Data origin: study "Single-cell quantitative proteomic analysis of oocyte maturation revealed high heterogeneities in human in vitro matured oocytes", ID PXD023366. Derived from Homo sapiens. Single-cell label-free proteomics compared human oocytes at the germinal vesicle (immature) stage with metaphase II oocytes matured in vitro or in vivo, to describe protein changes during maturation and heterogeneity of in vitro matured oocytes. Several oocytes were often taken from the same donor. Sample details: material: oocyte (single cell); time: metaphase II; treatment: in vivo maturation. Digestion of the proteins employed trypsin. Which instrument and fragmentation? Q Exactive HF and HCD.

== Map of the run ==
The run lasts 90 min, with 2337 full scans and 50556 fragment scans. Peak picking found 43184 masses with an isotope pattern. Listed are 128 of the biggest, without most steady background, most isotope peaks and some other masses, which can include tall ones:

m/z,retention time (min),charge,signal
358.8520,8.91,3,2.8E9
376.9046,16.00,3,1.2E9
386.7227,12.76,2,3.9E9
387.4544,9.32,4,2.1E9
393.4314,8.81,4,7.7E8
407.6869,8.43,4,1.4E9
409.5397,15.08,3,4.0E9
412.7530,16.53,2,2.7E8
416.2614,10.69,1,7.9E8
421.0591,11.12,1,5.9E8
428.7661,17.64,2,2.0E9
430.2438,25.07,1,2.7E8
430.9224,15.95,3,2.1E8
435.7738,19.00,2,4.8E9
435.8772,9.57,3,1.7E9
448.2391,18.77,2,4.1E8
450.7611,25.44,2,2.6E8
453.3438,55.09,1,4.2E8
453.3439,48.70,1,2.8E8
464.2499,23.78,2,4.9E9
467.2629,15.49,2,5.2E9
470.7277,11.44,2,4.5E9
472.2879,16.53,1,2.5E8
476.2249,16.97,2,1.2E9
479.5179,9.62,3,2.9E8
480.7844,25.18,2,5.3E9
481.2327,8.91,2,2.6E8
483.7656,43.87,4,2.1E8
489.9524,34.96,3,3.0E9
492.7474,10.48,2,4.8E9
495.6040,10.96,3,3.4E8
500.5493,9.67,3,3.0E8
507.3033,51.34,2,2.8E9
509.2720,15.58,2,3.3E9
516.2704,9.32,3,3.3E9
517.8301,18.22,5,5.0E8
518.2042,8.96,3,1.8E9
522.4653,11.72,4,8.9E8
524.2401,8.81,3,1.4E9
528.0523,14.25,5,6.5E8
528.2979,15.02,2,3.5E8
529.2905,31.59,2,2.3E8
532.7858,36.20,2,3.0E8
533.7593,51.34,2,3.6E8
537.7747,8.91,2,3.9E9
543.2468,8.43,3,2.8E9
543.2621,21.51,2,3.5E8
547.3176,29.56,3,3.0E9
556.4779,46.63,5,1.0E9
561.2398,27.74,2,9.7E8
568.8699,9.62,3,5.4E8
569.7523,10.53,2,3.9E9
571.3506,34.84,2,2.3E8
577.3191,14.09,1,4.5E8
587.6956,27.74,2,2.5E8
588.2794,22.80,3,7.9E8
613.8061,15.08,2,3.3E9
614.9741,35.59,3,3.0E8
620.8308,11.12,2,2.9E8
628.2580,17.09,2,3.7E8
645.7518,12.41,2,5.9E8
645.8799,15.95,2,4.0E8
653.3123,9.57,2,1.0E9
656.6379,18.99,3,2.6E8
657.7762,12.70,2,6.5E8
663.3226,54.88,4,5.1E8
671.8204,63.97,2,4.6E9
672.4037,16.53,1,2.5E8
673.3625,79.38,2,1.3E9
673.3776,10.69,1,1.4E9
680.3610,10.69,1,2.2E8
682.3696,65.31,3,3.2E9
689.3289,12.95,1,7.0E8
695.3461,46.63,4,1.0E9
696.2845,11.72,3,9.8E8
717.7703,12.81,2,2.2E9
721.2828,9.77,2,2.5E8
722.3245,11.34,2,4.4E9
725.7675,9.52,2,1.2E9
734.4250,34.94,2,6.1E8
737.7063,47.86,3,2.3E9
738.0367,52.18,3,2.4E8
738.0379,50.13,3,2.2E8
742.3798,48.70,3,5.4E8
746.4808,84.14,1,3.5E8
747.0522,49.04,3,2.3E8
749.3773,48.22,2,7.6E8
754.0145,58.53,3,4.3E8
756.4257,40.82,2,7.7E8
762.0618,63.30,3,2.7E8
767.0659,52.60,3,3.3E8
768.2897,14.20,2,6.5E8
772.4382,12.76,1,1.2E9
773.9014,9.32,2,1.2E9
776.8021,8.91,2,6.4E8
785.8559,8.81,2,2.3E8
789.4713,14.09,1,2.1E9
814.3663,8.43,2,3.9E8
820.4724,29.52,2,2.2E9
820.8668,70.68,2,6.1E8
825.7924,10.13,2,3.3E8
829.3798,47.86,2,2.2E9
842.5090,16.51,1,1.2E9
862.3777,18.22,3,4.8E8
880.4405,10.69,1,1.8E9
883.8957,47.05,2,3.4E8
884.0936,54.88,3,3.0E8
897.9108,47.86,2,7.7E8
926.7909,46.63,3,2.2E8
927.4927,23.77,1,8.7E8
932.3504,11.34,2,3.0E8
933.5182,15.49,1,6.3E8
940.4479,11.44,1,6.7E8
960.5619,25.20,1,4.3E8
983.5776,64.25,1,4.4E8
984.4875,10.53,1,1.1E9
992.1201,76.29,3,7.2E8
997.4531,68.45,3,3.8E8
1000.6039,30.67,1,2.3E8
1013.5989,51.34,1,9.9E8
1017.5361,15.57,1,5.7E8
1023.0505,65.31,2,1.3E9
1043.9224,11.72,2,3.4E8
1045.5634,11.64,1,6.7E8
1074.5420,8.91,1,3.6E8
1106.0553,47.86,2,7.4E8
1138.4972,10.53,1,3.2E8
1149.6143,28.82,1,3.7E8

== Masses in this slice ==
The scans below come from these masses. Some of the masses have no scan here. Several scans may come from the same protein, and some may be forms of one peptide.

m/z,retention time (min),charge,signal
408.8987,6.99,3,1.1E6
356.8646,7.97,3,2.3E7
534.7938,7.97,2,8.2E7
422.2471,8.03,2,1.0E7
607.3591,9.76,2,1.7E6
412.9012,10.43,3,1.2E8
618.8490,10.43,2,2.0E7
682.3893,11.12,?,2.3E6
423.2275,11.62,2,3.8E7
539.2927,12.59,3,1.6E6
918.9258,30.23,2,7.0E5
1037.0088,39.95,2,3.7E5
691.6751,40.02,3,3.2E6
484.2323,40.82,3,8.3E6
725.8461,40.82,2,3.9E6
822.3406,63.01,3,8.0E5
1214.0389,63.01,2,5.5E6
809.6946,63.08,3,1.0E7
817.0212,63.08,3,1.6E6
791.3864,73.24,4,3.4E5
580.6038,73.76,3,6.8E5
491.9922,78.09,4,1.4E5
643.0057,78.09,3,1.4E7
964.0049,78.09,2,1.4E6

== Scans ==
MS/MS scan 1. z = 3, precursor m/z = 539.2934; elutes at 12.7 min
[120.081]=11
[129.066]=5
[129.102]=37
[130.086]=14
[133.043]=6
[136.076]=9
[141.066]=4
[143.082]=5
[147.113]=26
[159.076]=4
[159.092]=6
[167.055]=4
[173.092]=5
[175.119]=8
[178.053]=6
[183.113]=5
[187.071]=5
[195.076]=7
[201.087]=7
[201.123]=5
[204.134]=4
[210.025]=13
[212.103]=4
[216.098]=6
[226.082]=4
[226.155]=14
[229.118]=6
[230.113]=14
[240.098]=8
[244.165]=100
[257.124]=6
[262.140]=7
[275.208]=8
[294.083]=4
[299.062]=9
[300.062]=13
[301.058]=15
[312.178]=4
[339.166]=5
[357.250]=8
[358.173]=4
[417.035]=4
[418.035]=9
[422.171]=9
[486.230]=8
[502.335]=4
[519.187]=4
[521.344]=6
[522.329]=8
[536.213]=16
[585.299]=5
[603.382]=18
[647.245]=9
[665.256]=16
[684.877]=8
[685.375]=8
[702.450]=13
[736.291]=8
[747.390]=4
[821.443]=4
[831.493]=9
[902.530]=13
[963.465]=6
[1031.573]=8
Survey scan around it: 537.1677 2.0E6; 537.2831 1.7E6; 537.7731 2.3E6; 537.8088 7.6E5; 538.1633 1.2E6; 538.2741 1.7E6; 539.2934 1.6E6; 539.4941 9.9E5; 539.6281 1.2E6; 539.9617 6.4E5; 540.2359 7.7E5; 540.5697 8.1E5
Peak assignments: {"129.102": "y1-H2O", "147.113": "y1", "603.382": "y5", "130.086": "y1-NH3", "230.113": "b2", "902.530": "y8", "702.450": "y6", "831.493": "y7", "685.375": "y12-NH3^2+", "684.877": "y12-H2O^2+", "275.208": "y2", "1031.573": "y9", "486.230": "b4", "585.299": "b5", "502.335": "y4", "212.103": "b2-H2O", "358.173": "b3"}
Putative IDs:
- TQQQVEAEVTNIKK (prob. 0.99)

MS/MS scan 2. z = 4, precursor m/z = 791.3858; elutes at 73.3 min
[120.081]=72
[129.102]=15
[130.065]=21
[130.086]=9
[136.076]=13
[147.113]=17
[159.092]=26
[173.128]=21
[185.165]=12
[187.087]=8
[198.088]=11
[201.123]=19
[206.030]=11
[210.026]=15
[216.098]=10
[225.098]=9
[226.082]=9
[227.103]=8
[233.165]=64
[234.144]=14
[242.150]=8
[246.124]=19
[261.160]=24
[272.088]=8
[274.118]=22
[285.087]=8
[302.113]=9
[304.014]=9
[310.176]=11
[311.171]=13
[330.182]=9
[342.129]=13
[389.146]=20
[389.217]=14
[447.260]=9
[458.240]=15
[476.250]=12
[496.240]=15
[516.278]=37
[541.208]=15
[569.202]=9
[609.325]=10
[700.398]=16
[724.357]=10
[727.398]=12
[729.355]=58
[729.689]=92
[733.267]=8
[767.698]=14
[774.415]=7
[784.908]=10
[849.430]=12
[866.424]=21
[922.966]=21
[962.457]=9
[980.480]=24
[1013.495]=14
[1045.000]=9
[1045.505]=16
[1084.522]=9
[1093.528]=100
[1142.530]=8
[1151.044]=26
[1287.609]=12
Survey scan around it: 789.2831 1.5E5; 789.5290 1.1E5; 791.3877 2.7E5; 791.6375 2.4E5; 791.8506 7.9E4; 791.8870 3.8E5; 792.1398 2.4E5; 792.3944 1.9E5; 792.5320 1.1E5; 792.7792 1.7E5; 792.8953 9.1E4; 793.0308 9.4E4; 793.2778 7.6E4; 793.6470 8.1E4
Peak assignments: {"1093.528": "y19^2+", "729.689": "y19^3+ isotope", "120.081": "imm. F", "233.165": "a2", "729.355": "y19^3+", "516.278": "y5", "1151.044": "y20^2+", "159.092": "imm. W", "261.160": "b2", "980.480": "y17^2+", "274.118": "internal SW", "922.966": "y16^2+", "173.128": "internal SI-CO", "389.146": "internal SWD", "201.123": "internal SI", "246.124": "internal SW-CO", "147.113": "y1", "700.398": "y7", "1045.505": "y18^2+ isotope", "458.240": "b4-H2O", "129.102": "y1-H2O", "767.698": "y20^3+", "389.217": "b3", "234.144": "y2", "342.129": "internal DPE", "727.398": "y13^2+", "476.250": "b4", "849.430": "y15^2+", "198.088": "internal QS-H2O", "216.098": "internal QS", "784.908": "y14^2+", "302.113": "internal WD", "1084.522": "y19-H2O^2+", "1045.000": "y18^2+", "130.086": "y1-NH3", "733.267": "internal PEDFED", "227.103": "internal PE", "1142.530": "y20-NH3^2+", "242.150": "internal LQ"}
Putative IDs:
- FLQSISWDPEDFEDAWKRPDALPGQSK (prob. 0.99)

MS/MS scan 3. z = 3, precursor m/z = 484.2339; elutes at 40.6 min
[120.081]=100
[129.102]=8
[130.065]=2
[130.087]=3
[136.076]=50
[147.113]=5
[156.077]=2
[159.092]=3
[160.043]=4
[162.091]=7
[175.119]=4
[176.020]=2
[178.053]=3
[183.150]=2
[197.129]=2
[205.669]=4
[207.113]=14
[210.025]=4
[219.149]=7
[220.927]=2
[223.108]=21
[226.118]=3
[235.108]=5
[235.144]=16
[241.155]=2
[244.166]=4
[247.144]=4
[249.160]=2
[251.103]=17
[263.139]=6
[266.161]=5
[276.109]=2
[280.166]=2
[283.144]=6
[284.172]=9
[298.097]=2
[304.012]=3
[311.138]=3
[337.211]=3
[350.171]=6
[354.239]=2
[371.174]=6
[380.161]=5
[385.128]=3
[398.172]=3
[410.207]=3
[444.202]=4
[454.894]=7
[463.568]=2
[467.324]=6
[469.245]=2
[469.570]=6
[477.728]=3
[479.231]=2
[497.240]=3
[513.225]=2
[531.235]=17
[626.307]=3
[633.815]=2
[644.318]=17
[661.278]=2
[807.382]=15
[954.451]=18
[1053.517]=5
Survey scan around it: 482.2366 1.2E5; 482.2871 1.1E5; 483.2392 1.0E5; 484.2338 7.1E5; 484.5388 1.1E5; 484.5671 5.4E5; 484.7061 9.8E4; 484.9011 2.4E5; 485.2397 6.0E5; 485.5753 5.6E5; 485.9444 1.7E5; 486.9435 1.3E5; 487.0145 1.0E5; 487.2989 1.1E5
Peak assignments: {"120.081": "imm. F", "136.076": "imm. Y", "223.108": "internal SY-CO", "954.451": "y7", "251.103": "internal SY", "531.235": "y4", "235.144": "internal YV-CO", "207.113": "a2", "284.172": "y2", "129.102": "y1-H2O", "219.149": "internal VF-CO", "350.171": "internal SYV", "263.139": "internal YV", "283.144": "internal FY-CO", "266.161": "y2-H2O", "235.108": "b2", "1053.517": "y8", "380.161": "b3-H2O", "147.113": "y1", "247.144": "internal VF", "444.202": "y3", "311.138": "internal FY", "398.172": "b3", "477.728": "y7^2+", "385.128": "internal SC[+57.0215]H", "130.087": "y1-NH3", "410.207": "internal YVF", "497.240": "b4", "298.097": "internal C[+57.0215]H", "513.225": "y4-H2O", "469.245": "a4", "479.231": "b4-H2O"}
Putative IDs:
- FSYVFYLSC[+57.0215]HK (prob. 0.99)

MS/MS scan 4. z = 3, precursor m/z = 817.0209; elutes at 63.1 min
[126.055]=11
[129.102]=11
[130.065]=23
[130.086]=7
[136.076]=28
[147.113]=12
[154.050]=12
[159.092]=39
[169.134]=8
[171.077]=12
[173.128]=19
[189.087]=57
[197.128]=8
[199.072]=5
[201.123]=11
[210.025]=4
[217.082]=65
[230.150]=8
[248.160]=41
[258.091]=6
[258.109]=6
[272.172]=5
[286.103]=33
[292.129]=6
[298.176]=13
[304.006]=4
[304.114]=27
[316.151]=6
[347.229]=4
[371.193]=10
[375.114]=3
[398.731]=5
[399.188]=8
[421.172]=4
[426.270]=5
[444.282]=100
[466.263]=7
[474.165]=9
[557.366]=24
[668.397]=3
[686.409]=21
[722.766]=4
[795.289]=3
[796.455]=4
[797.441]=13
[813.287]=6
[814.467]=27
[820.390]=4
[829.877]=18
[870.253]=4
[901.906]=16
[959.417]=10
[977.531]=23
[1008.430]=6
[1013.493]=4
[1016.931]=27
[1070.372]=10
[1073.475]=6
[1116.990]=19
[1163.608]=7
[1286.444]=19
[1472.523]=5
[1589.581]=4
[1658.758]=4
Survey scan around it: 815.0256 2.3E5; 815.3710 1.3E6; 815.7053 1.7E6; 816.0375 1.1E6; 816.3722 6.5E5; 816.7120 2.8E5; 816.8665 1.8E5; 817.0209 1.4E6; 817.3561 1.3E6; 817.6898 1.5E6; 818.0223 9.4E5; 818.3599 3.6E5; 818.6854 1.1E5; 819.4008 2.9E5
Peak assignments: {"444.282": "y4", "217.082": "b2", "189.087": "a2", "248.160": "y2", "159.092": "imm. W", "286.103": "b3-H2O", "136.076": "imm. Y", "814.467": "y7", "304.114": "b3", "1016.931": "y17^2+", "557.366": "y5", "977.531": "y8", "686.409": "y6", "173.128": "internal SL-CO", "1116.990": "y19^2+", "1286.444": "b12", "829.877": "y13^2+", "901.906": "y15^2+", "797.441": "y7-NH3", "298.176": "internal PVT", "147.113": "y1", "129.102": "y1-H2O", "201.123": "internal SL", "959.417": "y16^2+", "371.193": "internal QEL", "399.188": "b4-H2O", "230.150": "y2-H2O", "197.128": "internal PV", "169.134": "internal PV-CO", "1163.608": "y9", "130.086": "y1-NH3", "316.151": "internal SLD", "258.091": "internal PC[+57.0215]", "1073.475": "y18^2+", "292.129": "internal YQ", "258.109": "internal QE", "426.270": "y4-H2O", "199.072": "b2-H2O", "398.731": "y7-H2O^2+", "1472.523": "b13", "421.172": "internal YQE", "796.455": "y7-H2O", "1658.758": "y13", "347.229": "y3", "375.114": "internal DDGS", "668.397": "y6-H2O"}
Putative IDs:
- SESLDDGSPC[+57.0215]TDWYQELPVTK with a sodium ion in place of a proton (+21.982 Da) (unlocalised) (prob. 0.90)

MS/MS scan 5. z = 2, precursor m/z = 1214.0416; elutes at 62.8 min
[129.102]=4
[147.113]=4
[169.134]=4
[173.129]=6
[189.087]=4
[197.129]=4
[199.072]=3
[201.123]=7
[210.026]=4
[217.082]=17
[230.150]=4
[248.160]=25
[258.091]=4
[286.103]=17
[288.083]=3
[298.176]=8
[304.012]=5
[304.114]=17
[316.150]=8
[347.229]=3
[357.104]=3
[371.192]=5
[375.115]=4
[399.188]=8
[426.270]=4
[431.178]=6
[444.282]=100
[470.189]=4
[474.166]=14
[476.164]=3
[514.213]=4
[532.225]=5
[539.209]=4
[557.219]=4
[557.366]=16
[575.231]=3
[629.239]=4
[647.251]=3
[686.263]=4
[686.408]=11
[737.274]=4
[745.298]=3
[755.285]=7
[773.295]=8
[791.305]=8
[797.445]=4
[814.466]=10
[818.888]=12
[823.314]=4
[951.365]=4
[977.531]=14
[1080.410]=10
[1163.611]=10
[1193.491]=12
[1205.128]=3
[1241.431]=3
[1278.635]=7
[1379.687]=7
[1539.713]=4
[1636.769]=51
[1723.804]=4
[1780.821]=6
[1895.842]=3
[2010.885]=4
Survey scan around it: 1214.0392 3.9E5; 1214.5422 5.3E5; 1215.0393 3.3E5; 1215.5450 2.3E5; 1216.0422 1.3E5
Compared with scan 4, the neutral mass is about 21.97 Da lighter. The peaks in common include that scan's y2, y3, y4, y5, y6, y7, y8 and y9. Shifted by that mass, divided by the ion's charge: that scan's y13 to 1636.769, y13^2+ to 818.888.
Peak assignments: {"444.282": "y4", "1636.769": "y13", "248.160": "y2", "304.114": "b3", "286.103": "b3-H2O", "217.082": "b2", "557.366": "y5", "474.166": "internal PC[+57.0215]TD", "977.531": "y8", "818.888": "y13^2+", "686.408": "y6", "814.466": "y7", "1163.611": "y9", "399.188": "b4-H2O", "773.295": "b8-H2O", "316.150": "internal SLD", "791.305": "b8", "298.176": "internal PVT", "201.123": "internal SL", "1379.687": "y11", "1278.635": "y10", "431.178": "internal SLDD", "1780.821": "y15", "173.129": "internal SL-CO", "532.225": "b5", "371.192": "internal QEL", "258.091": "internal PC[+57.0215]", "797.445": "y7-NH3", "230.150": "y2-H2O", "147.113": "y1", "129.102": "y1-H2O", "189.087": "a2", "629.239": "b6-H2O", "197.129": "internal PV", "1723.804": "y14", "514.213": "b5-H2O", "375.115": "internal DDGS", "686.263": "b7-H2O", "426.270": "y4-H2O", "2010.885": "y17", "1539.713": "y12", "169.134": "internal PV-CO", "347.229": "y3", "199.072": "b2-H2O", "647.251": "b6", "1895.842": "y16", "288.083": "internal DDG"}
Putative IDs:
- SESLDDGSPC[+57.0215]TDWYQELPVTK (prob. 0.99)

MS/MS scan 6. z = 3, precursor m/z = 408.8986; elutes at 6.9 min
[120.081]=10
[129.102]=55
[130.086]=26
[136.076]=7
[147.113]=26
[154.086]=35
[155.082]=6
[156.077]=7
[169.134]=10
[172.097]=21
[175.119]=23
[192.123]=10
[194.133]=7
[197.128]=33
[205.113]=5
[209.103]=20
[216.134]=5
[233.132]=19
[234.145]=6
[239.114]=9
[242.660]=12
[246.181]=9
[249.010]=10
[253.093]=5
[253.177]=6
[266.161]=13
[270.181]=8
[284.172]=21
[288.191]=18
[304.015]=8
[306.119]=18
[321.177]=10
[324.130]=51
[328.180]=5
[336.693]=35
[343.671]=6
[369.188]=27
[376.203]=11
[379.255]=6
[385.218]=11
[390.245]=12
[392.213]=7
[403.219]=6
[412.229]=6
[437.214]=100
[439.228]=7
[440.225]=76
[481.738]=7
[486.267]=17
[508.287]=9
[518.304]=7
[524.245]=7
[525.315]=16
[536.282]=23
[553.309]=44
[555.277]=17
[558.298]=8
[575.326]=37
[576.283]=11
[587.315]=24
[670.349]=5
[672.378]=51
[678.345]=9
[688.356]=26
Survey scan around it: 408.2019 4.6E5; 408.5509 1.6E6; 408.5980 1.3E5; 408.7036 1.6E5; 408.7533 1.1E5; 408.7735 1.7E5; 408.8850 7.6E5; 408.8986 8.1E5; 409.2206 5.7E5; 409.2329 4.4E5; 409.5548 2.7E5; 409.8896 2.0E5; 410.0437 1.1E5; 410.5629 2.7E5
Peak assignments: {"440.225": "b4", "672.378": "y6", "553.309": "b5", "575.326": "y5", "336.693": "y6^2+", "369.188": "b3", "175.119": "y1", "536.282": "b5-NH3", "486.267": "y9^2+", "525.315": "a5", "390.245": "y3", "558.298": "y5-NH3", "518.304": "y4", "412.229": "a4", "403.219": "prec-NH3^3+", "328.180": "y6-NH3^2+"}
Putative IDs:
- RPDALPGQSKR (prob. 0.99)

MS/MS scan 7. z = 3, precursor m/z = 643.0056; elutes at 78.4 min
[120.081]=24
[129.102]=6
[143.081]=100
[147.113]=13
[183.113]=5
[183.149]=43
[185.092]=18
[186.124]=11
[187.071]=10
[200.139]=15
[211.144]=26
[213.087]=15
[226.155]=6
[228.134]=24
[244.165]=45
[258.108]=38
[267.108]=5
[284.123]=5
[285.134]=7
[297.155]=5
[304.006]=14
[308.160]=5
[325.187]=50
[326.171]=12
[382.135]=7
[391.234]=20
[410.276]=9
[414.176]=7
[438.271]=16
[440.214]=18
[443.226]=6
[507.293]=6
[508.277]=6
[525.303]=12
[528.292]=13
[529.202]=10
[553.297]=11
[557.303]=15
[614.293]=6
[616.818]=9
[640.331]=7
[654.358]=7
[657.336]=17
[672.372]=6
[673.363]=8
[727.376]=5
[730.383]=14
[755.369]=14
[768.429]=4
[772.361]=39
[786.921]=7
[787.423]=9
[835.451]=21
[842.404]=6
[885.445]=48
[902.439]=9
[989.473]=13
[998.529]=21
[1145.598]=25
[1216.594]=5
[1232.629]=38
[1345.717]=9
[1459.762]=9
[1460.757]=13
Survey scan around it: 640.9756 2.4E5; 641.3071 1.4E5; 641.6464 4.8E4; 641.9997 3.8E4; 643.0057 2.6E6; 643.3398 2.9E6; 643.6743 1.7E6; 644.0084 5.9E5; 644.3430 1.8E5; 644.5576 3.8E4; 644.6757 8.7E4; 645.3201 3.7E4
Peak assignments: {"143.081": "b2", "325.187": "internal PLN", "885.445": "y7", "244.165": "y2", "183.149": "internal PL-CO", "772.361": "y6", "1232.629": "y10", "258.108": "b3", "211.144": "internal PL", "1145.598": "y9", "120.081": "imm. F", "228.134": "internal LN", "835.451": "y14^2+", "998.529": "y8", "391.234": "y3", "440.214": "internal DPLN", "185.092": "internal DP-CO", "657.336": "y5", "438.271": "internal PLNL", "200.139": "internal LN-CO", "213.087": "internal DP", "557.303": "y14^3+", "730.383": "y12^2+", "528.292": "y4", "147.113": "y1", "1460.757": "y12 isotope", "525.303": "internal PLNLS", "326.171": "internal DPL", "529.202": "internal DEHF", "187.071": "internal AD", "787.423": "y13^2+ isotope", "1459.762": "y12", "1345.717": "y11", "616.818": "y10^2+", "673.363": "y11^2+", "382.135": "internal DEH", "285.134": "internal HF", "786.921": "y13^2+", "414.176": "internal EHF", "672.372": "internal PLNLSF", "129.102": "y1-H2O", "226.155": "y2-H2O", "443.226": "y7^2+", "284.123": "internal ADP", "267.108": "internal EH"}
Putative IDs:
- AADPLNLSFLLDEHFPK (prob. 0.99)

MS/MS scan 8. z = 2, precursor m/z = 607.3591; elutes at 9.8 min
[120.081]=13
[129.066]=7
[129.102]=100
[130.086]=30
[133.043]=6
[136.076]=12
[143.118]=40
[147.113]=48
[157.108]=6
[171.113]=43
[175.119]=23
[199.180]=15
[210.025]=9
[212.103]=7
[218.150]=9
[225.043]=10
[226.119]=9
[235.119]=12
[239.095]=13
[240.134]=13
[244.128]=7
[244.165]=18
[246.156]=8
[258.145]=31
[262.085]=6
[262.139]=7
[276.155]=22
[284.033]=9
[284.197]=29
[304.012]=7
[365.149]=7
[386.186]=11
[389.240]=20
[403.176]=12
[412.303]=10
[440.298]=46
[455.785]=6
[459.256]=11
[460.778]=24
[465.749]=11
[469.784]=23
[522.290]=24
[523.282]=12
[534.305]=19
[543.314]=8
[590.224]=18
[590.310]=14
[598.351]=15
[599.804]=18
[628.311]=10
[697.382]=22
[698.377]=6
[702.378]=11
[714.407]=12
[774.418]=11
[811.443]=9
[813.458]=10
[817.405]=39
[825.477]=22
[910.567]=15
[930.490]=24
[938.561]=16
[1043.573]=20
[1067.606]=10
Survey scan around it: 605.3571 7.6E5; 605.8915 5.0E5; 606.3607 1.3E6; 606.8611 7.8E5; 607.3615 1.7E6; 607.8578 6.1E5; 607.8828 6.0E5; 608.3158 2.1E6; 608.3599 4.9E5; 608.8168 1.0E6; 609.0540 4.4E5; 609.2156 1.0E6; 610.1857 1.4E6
Peak assignments: {"129.102": "y1-H2O", "147.113": "y1", "440.298": "b4", "258.145": "y2-H2O", "130.086": "y1-NH3", "284.197": "internal LAV", "460.778": "b8-H2O^2+", "469.784": "b8^2+", "697.382": "b6", "276.155": "y2", "825.477": "b7", "389.240": "y3", "534.305": "b9^2+", "938.561": "b8", "910.567": "a8", "598.351": "prec-H2O^2+", "774.418": "y6", "386.186": "internal PC[+57.0215]K", "628.311": "internal PC[+57.0215]KLE", "412.303": "a4", "1067.606": "b9", "133.043": "imm. C(cam)"}
Putative IDs:
- RLAVPC[+57.0215]KLEK (prob. 0.99)

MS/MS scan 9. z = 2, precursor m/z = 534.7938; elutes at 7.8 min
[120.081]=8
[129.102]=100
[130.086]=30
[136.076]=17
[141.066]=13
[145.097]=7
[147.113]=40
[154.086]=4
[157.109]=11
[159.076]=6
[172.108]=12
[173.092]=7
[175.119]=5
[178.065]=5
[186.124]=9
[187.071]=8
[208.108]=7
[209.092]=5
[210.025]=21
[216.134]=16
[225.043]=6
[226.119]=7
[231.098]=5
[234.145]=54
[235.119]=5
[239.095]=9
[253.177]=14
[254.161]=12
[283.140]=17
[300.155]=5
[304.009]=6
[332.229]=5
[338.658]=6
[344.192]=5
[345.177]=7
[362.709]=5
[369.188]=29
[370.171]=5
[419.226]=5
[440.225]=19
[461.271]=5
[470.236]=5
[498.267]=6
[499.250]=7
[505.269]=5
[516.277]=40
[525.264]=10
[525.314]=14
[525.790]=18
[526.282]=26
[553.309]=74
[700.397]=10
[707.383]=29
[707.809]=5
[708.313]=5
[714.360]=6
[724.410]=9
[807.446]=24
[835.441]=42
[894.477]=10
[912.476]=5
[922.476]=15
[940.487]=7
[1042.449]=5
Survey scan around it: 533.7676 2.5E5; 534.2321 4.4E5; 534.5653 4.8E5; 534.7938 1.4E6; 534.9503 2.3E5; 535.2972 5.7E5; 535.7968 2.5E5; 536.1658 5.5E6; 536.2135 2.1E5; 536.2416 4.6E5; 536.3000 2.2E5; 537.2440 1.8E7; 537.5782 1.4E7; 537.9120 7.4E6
Relative to scan 6, the neutral mass is about 156.10 Da lighter. Recurring here: that scan's b3, b4 and b5. Shifted by that mass: that scan's y3 to 234.145 (y2 here), y5 to 419.226 (y4 here), y6 to 516.277 (y5 here).
Peak assignments: {"129.102": "y1-H2O", "553.309": "b5", "234.145": "y2", "835.441": "b8", "516.277": "y5", "147.113": "y1", "130.086": "y1-NH3", "369.188": "b3", "707.383": "b7", "526.282": "prec-NH3^2+", "807.446": "a8", "440.225": "b4", "525.790": "prec-H2O^2+", "283.140": "internal PGQ", "216.134": "y2-H2O", "922.476": "b9", "525.314": "a5", "254.161": "b2", "894.477": "a9", "700.397": "y7", "187.071": "internal DA", "345.177": "y3-NH3", "499.250": "y5-NH3", "159.076": "internal DA-CO", "498.267": "y5-H2O", "370.171": "internal PGQS", "419.226": "y4", "912.476": "y9", "300.155": "internal DAL", "344.192": "y3-H2O"}
Putative IDs:
- RPDALPGQSK (prob. 0.99)

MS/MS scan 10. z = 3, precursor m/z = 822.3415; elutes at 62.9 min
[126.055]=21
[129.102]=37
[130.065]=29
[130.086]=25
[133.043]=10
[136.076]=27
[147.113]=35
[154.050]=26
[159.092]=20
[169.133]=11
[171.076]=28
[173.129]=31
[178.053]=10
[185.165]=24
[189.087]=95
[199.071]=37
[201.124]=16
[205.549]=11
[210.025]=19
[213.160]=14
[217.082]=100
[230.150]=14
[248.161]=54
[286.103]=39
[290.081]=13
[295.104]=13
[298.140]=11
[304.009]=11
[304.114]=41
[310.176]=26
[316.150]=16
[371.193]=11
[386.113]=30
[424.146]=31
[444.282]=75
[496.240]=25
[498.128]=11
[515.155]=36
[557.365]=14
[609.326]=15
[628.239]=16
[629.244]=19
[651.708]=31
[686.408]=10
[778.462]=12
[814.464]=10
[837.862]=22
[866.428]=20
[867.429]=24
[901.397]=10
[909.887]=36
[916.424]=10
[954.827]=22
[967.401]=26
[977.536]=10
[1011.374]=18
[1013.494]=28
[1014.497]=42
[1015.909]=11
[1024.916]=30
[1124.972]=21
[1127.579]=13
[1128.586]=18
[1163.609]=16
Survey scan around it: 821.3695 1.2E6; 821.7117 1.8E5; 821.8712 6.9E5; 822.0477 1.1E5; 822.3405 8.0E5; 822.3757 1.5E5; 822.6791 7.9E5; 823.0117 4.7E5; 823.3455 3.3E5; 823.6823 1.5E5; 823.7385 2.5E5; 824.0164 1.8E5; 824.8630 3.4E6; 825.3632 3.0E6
Compared with scan 5, this peptide measures about 37.93 Da heavier. Shared peaks include that scan's y1, y2, y4, y5, y6, y7, y8 and y9. Shifted by that mass, divided by the ion's charge: scan 5's y13^2+ to 837.862.
Peak assignments: {"217.082": "b2", "189.087": "a2", "444.282": "y4", "248.161": "y2", "304.114": "b3", "286.103": "b3-H2O", "129.102": "y1-H2O", "199.071": "b2-H2O", "909.887": "y15^2+", "147.113": "y1", "173.129": "internal SL-CO", "1024.916": "y17^2+", "136.076": "imm. Y", "967.401": "y16^2+", "130.086": "y1-NH3", "837.862": "y13^2+", "1124.972": "y19^2+", "159.092": "imm. W", "629.244": "b6-H2O", "1163.609": "y9", "201.124": "internal SL", "316.150": "internal SLD", "230.150": "y2-H2O", "557.365": "y5", "298.140": "internal SLD-H2O", "371.193": "internal QEL", "1015.909": "y17-H2O^2+", "977.536": "y8", "133.043": "imm. C(cam)", "814.464": "y7", "686.408": "y6"}
Putative IDs:
- SESLDDGSPC[+57.0215]TDWYQELPVTK + a calcium ion in place of two protons (+37.947 Da) (site open) (prob. 0.90)

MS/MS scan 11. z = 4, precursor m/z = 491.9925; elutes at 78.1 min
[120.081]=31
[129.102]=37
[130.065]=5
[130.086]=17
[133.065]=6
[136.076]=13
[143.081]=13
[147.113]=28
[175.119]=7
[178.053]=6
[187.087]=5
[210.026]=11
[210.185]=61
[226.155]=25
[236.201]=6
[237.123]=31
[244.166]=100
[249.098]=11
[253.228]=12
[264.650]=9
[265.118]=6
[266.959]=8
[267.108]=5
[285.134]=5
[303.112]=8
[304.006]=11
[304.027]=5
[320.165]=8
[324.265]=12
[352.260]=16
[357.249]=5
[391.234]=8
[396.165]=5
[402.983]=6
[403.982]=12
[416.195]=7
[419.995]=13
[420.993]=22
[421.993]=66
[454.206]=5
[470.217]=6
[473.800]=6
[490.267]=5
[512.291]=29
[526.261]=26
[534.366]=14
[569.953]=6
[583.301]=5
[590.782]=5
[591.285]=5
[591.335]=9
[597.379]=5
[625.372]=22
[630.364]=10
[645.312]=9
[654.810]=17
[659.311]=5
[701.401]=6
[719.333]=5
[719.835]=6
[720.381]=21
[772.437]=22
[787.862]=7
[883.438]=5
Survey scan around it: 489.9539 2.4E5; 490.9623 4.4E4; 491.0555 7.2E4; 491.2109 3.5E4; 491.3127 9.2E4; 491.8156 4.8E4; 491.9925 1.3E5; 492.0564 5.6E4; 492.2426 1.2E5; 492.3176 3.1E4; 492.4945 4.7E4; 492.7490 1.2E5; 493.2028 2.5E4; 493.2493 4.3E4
Peak assignments: {"244.166": "y2", "129.102": "y1-H2O", "120.081": "imm. F", "147.113": "y1", "226.155": "y2-H2O", "130.086": "y1-NH3", "143.081": "b2", "264.650": "y4^2+", "320.165": "y5-H2O^2+", "391.234": "y3", "787.862": "b14^2+", "569.953": "y14^3+"}
Putative IDs:
- AADPLNLSFLLDEHFPK with a calcium ion in place of two protons (+37.947 Da) (unlocalised) (prob. 0.40)

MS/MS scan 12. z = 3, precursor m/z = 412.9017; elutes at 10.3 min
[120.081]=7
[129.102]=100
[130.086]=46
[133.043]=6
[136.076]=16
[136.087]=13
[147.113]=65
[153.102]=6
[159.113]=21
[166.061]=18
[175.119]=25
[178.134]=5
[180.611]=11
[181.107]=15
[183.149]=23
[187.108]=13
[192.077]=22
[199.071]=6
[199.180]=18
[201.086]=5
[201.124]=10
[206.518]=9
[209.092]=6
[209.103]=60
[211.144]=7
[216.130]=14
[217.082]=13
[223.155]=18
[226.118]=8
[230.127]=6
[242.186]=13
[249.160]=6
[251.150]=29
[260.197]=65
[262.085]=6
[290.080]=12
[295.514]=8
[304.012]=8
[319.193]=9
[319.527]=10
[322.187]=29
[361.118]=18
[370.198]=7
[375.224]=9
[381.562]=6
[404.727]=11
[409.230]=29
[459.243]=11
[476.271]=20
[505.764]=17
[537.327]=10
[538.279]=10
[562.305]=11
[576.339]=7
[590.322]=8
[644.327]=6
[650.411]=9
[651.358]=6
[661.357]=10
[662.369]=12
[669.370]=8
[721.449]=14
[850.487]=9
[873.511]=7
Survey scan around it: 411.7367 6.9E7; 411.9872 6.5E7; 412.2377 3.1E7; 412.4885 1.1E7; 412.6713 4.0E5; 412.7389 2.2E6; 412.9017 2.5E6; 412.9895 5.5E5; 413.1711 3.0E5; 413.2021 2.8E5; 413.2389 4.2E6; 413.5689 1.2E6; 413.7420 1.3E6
Peak assignments: {"409.230": "y3", "175.119": "y1", "199.180": "a2", "505.764": "y8^2+", "721.449": "y6", "562.305": "y9^2+", "537.327": "y4", "850.487": "y7", "650.411": "y5", "133.043": "imm. C(cam)"}
Putative IDs:
- LLC[+57.0215]EALKPHR (prob. 0.90)

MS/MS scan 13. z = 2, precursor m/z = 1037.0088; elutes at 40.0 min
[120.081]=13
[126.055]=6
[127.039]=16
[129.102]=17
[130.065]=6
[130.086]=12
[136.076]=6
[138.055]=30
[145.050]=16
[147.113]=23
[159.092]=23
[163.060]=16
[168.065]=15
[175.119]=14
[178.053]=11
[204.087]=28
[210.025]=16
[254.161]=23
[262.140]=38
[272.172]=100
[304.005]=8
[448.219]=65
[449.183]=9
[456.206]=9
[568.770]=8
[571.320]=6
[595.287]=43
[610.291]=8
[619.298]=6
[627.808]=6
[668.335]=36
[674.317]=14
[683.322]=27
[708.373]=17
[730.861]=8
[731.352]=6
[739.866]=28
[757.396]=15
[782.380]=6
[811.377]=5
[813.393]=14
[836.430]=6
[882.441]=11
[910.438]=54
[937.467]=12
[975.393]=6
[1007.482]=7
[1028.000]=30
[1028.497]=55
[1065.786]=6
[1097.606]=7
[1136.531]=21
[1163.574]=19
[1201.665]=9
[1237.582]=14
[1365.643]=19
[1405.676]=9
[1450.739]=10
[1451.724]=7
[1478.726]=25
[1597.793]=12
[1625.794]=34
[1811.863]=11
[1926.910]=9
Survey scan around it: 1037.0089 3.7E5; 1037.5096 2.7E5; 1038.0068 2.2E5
Peak assignments: {"448.219": "y3", "1028.497": "prec-NH3^2+", "910.438": "b8", "595.287": "y4", "262.140": "y2", "668.335": "b6", "1625.794": "b14", "1028.000": "prec-H2O^2+", "739.866": "b13^2+", "683.322": "b12^2+", "1478.726": "b13", "254.161": "b2", "147.113": "y1", "159.092": "imm. W", "1136.531": "b10", "1163.574": "y9", "1365.643": "b12", "129.102": "y1-H2O", "708.373": "y5", "674.317": "b12-H2O^2+", "813.393": "b14^2+", "1237.582": "b11", "120.081": "imm. F", "130.086": "y1-NH3", "1597.793": "a14", "882.441": "a8", "1811.863": "b15", "449.183": "internal FWD", "1405.676": "y11", "456.206": "internal QPET", "1926.910": "b16", "610.291": "b11-H2O^2+", "568.770": "b10^2+", "730.861": "b13-H2O^2+", "1007.482": "b9", "731.352": "b13-NH3^2+", "836.430": "y6", "619.298": "b11^2+", "782.380": "b7"}
Putative IDs:
- RPLGEDNQPETQLFWDK (prob. 0.99)

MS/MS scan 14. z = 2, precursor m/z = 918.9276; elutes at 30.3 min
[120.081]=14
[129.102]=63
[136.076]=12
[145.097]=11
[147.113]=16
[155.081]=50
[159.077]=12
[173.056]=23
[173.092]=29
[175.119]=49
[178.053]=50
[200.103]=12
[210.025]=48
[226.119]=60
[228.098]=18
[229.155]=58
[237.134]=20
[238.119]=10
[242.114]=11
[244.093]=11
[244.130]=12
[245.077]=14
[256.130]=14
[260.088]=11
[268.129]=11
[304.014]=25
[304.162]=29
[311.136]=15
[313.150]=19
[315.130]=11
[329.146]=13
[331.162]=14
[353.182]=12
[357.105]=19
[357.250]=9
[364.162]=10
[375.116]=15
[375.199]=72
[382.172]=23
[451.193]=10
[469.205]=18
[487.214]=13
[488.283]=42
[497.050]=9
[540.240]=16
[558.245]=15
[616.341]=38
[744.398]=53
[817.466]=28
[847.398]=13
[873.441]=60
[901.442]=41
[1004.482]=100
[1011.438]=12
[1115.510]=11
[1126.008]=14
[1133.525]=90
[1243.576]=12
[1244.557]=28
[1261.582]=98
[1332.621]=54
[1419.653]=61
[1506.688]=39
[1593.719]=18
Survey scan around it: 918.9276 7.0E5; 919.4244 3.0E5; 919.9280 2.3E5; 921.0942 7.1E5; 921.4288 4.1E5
Peak assignments: {"1004.482": "y8", "1261.582": "y10", "1133.525": "y9", "375.199": "y3", "1419.653": "y12", "873.441": "y7", "226.119": "b3-H2O", "1332.621": "y11", "744.398": "y6", "155.081": "b2-H2O", "175.119": "y1", "488.283": "y4", "1506.688": "y13", "616.341": "y5", "304.162": "y2", "173.092": "b2", "1244.557": "y10-NH3", "313.150": "b4-H2O", "1593.719": "y14", "311.136": "internal AQE-H2O", "331.162": "b4", "487.214": "b6-H2O", "329.146": "internal AQE", "244.130": "b3", "159.077": "internal AS", "200.103": "internal AQ", "1243.576": "y10-H2O", "145.097": "a2", "1115.510": "y9-H2O"}
Putative IDs:
- ATASSSAQEMEQQLAER (prob. 0.99)

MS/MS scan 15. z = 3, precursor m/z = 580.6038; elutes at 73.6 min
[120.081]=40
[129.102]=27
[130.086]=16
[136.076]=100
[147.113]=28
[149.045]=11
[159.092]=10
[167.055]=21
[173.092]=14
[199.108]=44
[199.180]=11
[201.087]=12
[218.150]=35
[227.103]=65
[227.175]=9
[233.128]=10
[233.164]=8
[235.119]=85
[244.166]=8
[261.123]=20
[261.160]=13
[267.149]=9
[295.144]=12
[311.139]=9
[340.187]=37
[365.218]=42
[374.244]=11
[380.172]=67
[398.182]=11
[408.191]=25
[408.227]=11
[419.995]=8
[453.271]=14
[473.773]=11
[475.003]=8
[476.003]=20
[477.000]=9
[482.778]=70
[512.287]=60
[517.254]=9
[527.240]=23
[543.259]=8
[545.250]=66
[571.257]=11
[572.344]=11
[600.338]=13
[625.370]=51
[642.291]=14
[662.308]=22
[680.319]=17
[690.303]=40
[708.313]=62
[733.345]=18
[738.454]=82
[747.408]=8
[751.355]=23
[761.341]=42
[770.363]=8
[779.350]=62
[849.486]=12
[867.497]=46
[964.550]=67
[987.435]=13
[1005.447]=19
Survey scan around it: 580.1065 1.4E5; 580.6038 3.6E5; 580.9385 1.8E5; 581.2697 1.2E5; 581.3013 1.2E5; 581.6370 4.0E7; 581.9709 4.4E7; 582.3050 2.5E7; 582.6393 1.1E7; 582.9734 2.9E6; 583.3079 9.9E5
Peak assignments: no ion series assigned
Putative IDs: unidentified

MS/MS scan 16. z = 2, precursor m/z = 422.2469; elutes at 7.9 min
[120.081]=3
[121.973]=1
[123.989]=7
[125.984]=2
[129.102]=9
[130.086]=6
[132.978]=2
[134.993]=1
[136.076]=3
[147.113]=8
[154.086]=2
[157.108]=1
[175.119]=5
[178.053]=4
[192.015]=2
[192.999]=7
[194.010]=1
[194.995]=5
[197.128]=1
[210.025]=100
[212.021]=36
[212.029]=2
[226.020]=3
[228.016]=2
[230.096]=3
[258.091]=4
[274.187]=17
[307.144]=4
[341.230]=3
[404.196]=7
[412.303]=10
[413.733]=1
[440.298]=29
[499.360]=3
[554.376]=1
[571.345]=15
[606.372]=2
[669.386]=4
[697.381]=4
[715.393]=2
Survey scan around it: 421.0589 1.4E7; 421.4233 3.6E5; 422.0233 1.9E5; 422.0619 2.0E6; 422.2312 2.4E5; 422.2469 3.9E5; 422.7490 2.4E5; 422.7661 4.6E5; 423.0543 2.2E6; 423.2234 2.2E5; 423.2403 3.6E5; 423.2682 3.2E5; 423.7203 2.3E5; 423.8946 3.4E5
Compared with scan 8, the neutral mass is about 370.22 Da lighter. Recurring here: scan 8's b4, b6 and y1. Shifted by that mass: that scan's y6 to 404.196 (y3 here).
Peak assignments: {"440.298": "b4", "412.303": "a4", "129.102": "y1-H2O", "147.113": "y1", "404.196": "y3", "130.086": "y1-NH3", "669.386": "a6", "697.381": "b6", "307.144": "y2", "341.230": "b3", "413.733": "prec-NH3^2+"}
Putative IDs:
- RLAVPC[+57.0215]K (prob. 0.98)

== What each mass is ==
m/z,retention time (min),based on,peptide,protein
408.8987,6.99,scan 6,RPDALPGQSKR,TLE6
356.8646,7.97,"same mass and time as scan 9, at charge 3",RPDALPGQSK,TLE6
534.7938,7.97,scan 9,RPDALPGQSK,TLE6
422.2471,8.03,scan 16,RLAVPC[+57.0215]K,TLE6
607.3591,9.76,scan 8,RLAVPC[+57.0215]KLEK,TLE6
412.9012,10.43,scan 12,LLC[+57.0215]EALKPHR,NLRP13
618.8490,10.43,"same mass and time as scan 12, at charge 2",LLC[+57.0215]EALKPHR,NLRP13
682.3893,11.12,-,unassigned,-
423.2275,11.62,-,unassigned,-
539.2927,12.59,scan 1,TQQQVEAEVTNIKK,COPS7B
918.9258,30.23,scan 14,ATASSSAQEMEQQLAER,COPS7B
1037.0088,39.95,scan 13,RPLGEDNQPETQLFWDK,TLE6
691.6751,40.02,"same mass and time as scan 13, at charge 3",RPLGEDNQPETQLFWDK,TLE6
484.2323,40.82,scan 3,FSYVFYLSC[+57.0215]HK,NLRP13
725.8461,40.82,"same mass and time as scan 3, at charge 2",FSYVFYLSC[+57.0215]HK,NLRP13
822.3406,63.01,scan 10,"SESLDDGSPC[+57.0215]TDWYQELPVTK, carrying a calcium ion in place of two protons (+37.947 Da) at an undetermined site",NLRP13
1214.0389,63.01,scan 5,SESLDDGSPC[+57.0215]TDWYQELPVTK,NLRP13
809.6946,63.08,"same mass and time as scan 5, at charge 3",SESLDDGSPC[+57.0215]TDWYQELPVTK,NLRP13
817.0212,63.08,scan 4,"SESLDDGSPC[+57.0215]TDWYQELPVTK, carrying a sodium ion in place of a proton (+21.982 Da) at an undetermined site",NLRP13
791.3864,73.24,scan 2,FLQSISWDPEDFEDAWKRPDALPGQSK,TLE6
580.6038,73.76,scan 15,unassigned,-
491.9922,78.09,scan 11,AADPLNLSFLLDEHFPK + a calcium ion in place of two protons (+37.947 Da) (site open) (only a guess),"NLRP13, if the peptide is right"
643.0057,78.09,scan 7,AADPLNLSFLLDEHFPK,NLRP13
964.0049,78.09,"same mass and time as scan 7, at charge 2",AADPLNLSFLLDEHFPK,NLRP13

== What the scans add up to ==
- Scans 1 and 14: 2 peptides of COP9 signalosome complex subunit 7b (COPS7B, Q9H9Q2). These scans cover residues 205-218 and 222-238 of its 264 residues.
- Scans 2, 6, 8, 9, 13 and 16: 6 peptides of Transducin-like enhancer protein 6 (TLE6, Q9H808). These scans cover residues 134-150 and 243-279 of its 572 residues.
- Scans 3, 4, 5, 7, 10 and 12: 4 peptides of NACHT, LRR and PYD domains-containing protein 13 (NLRP13, Q86W25). These scans cover residues 62-78, 262-272, 323-343 and 971-980 of its 1043 residues. Scan 11 may belong here too.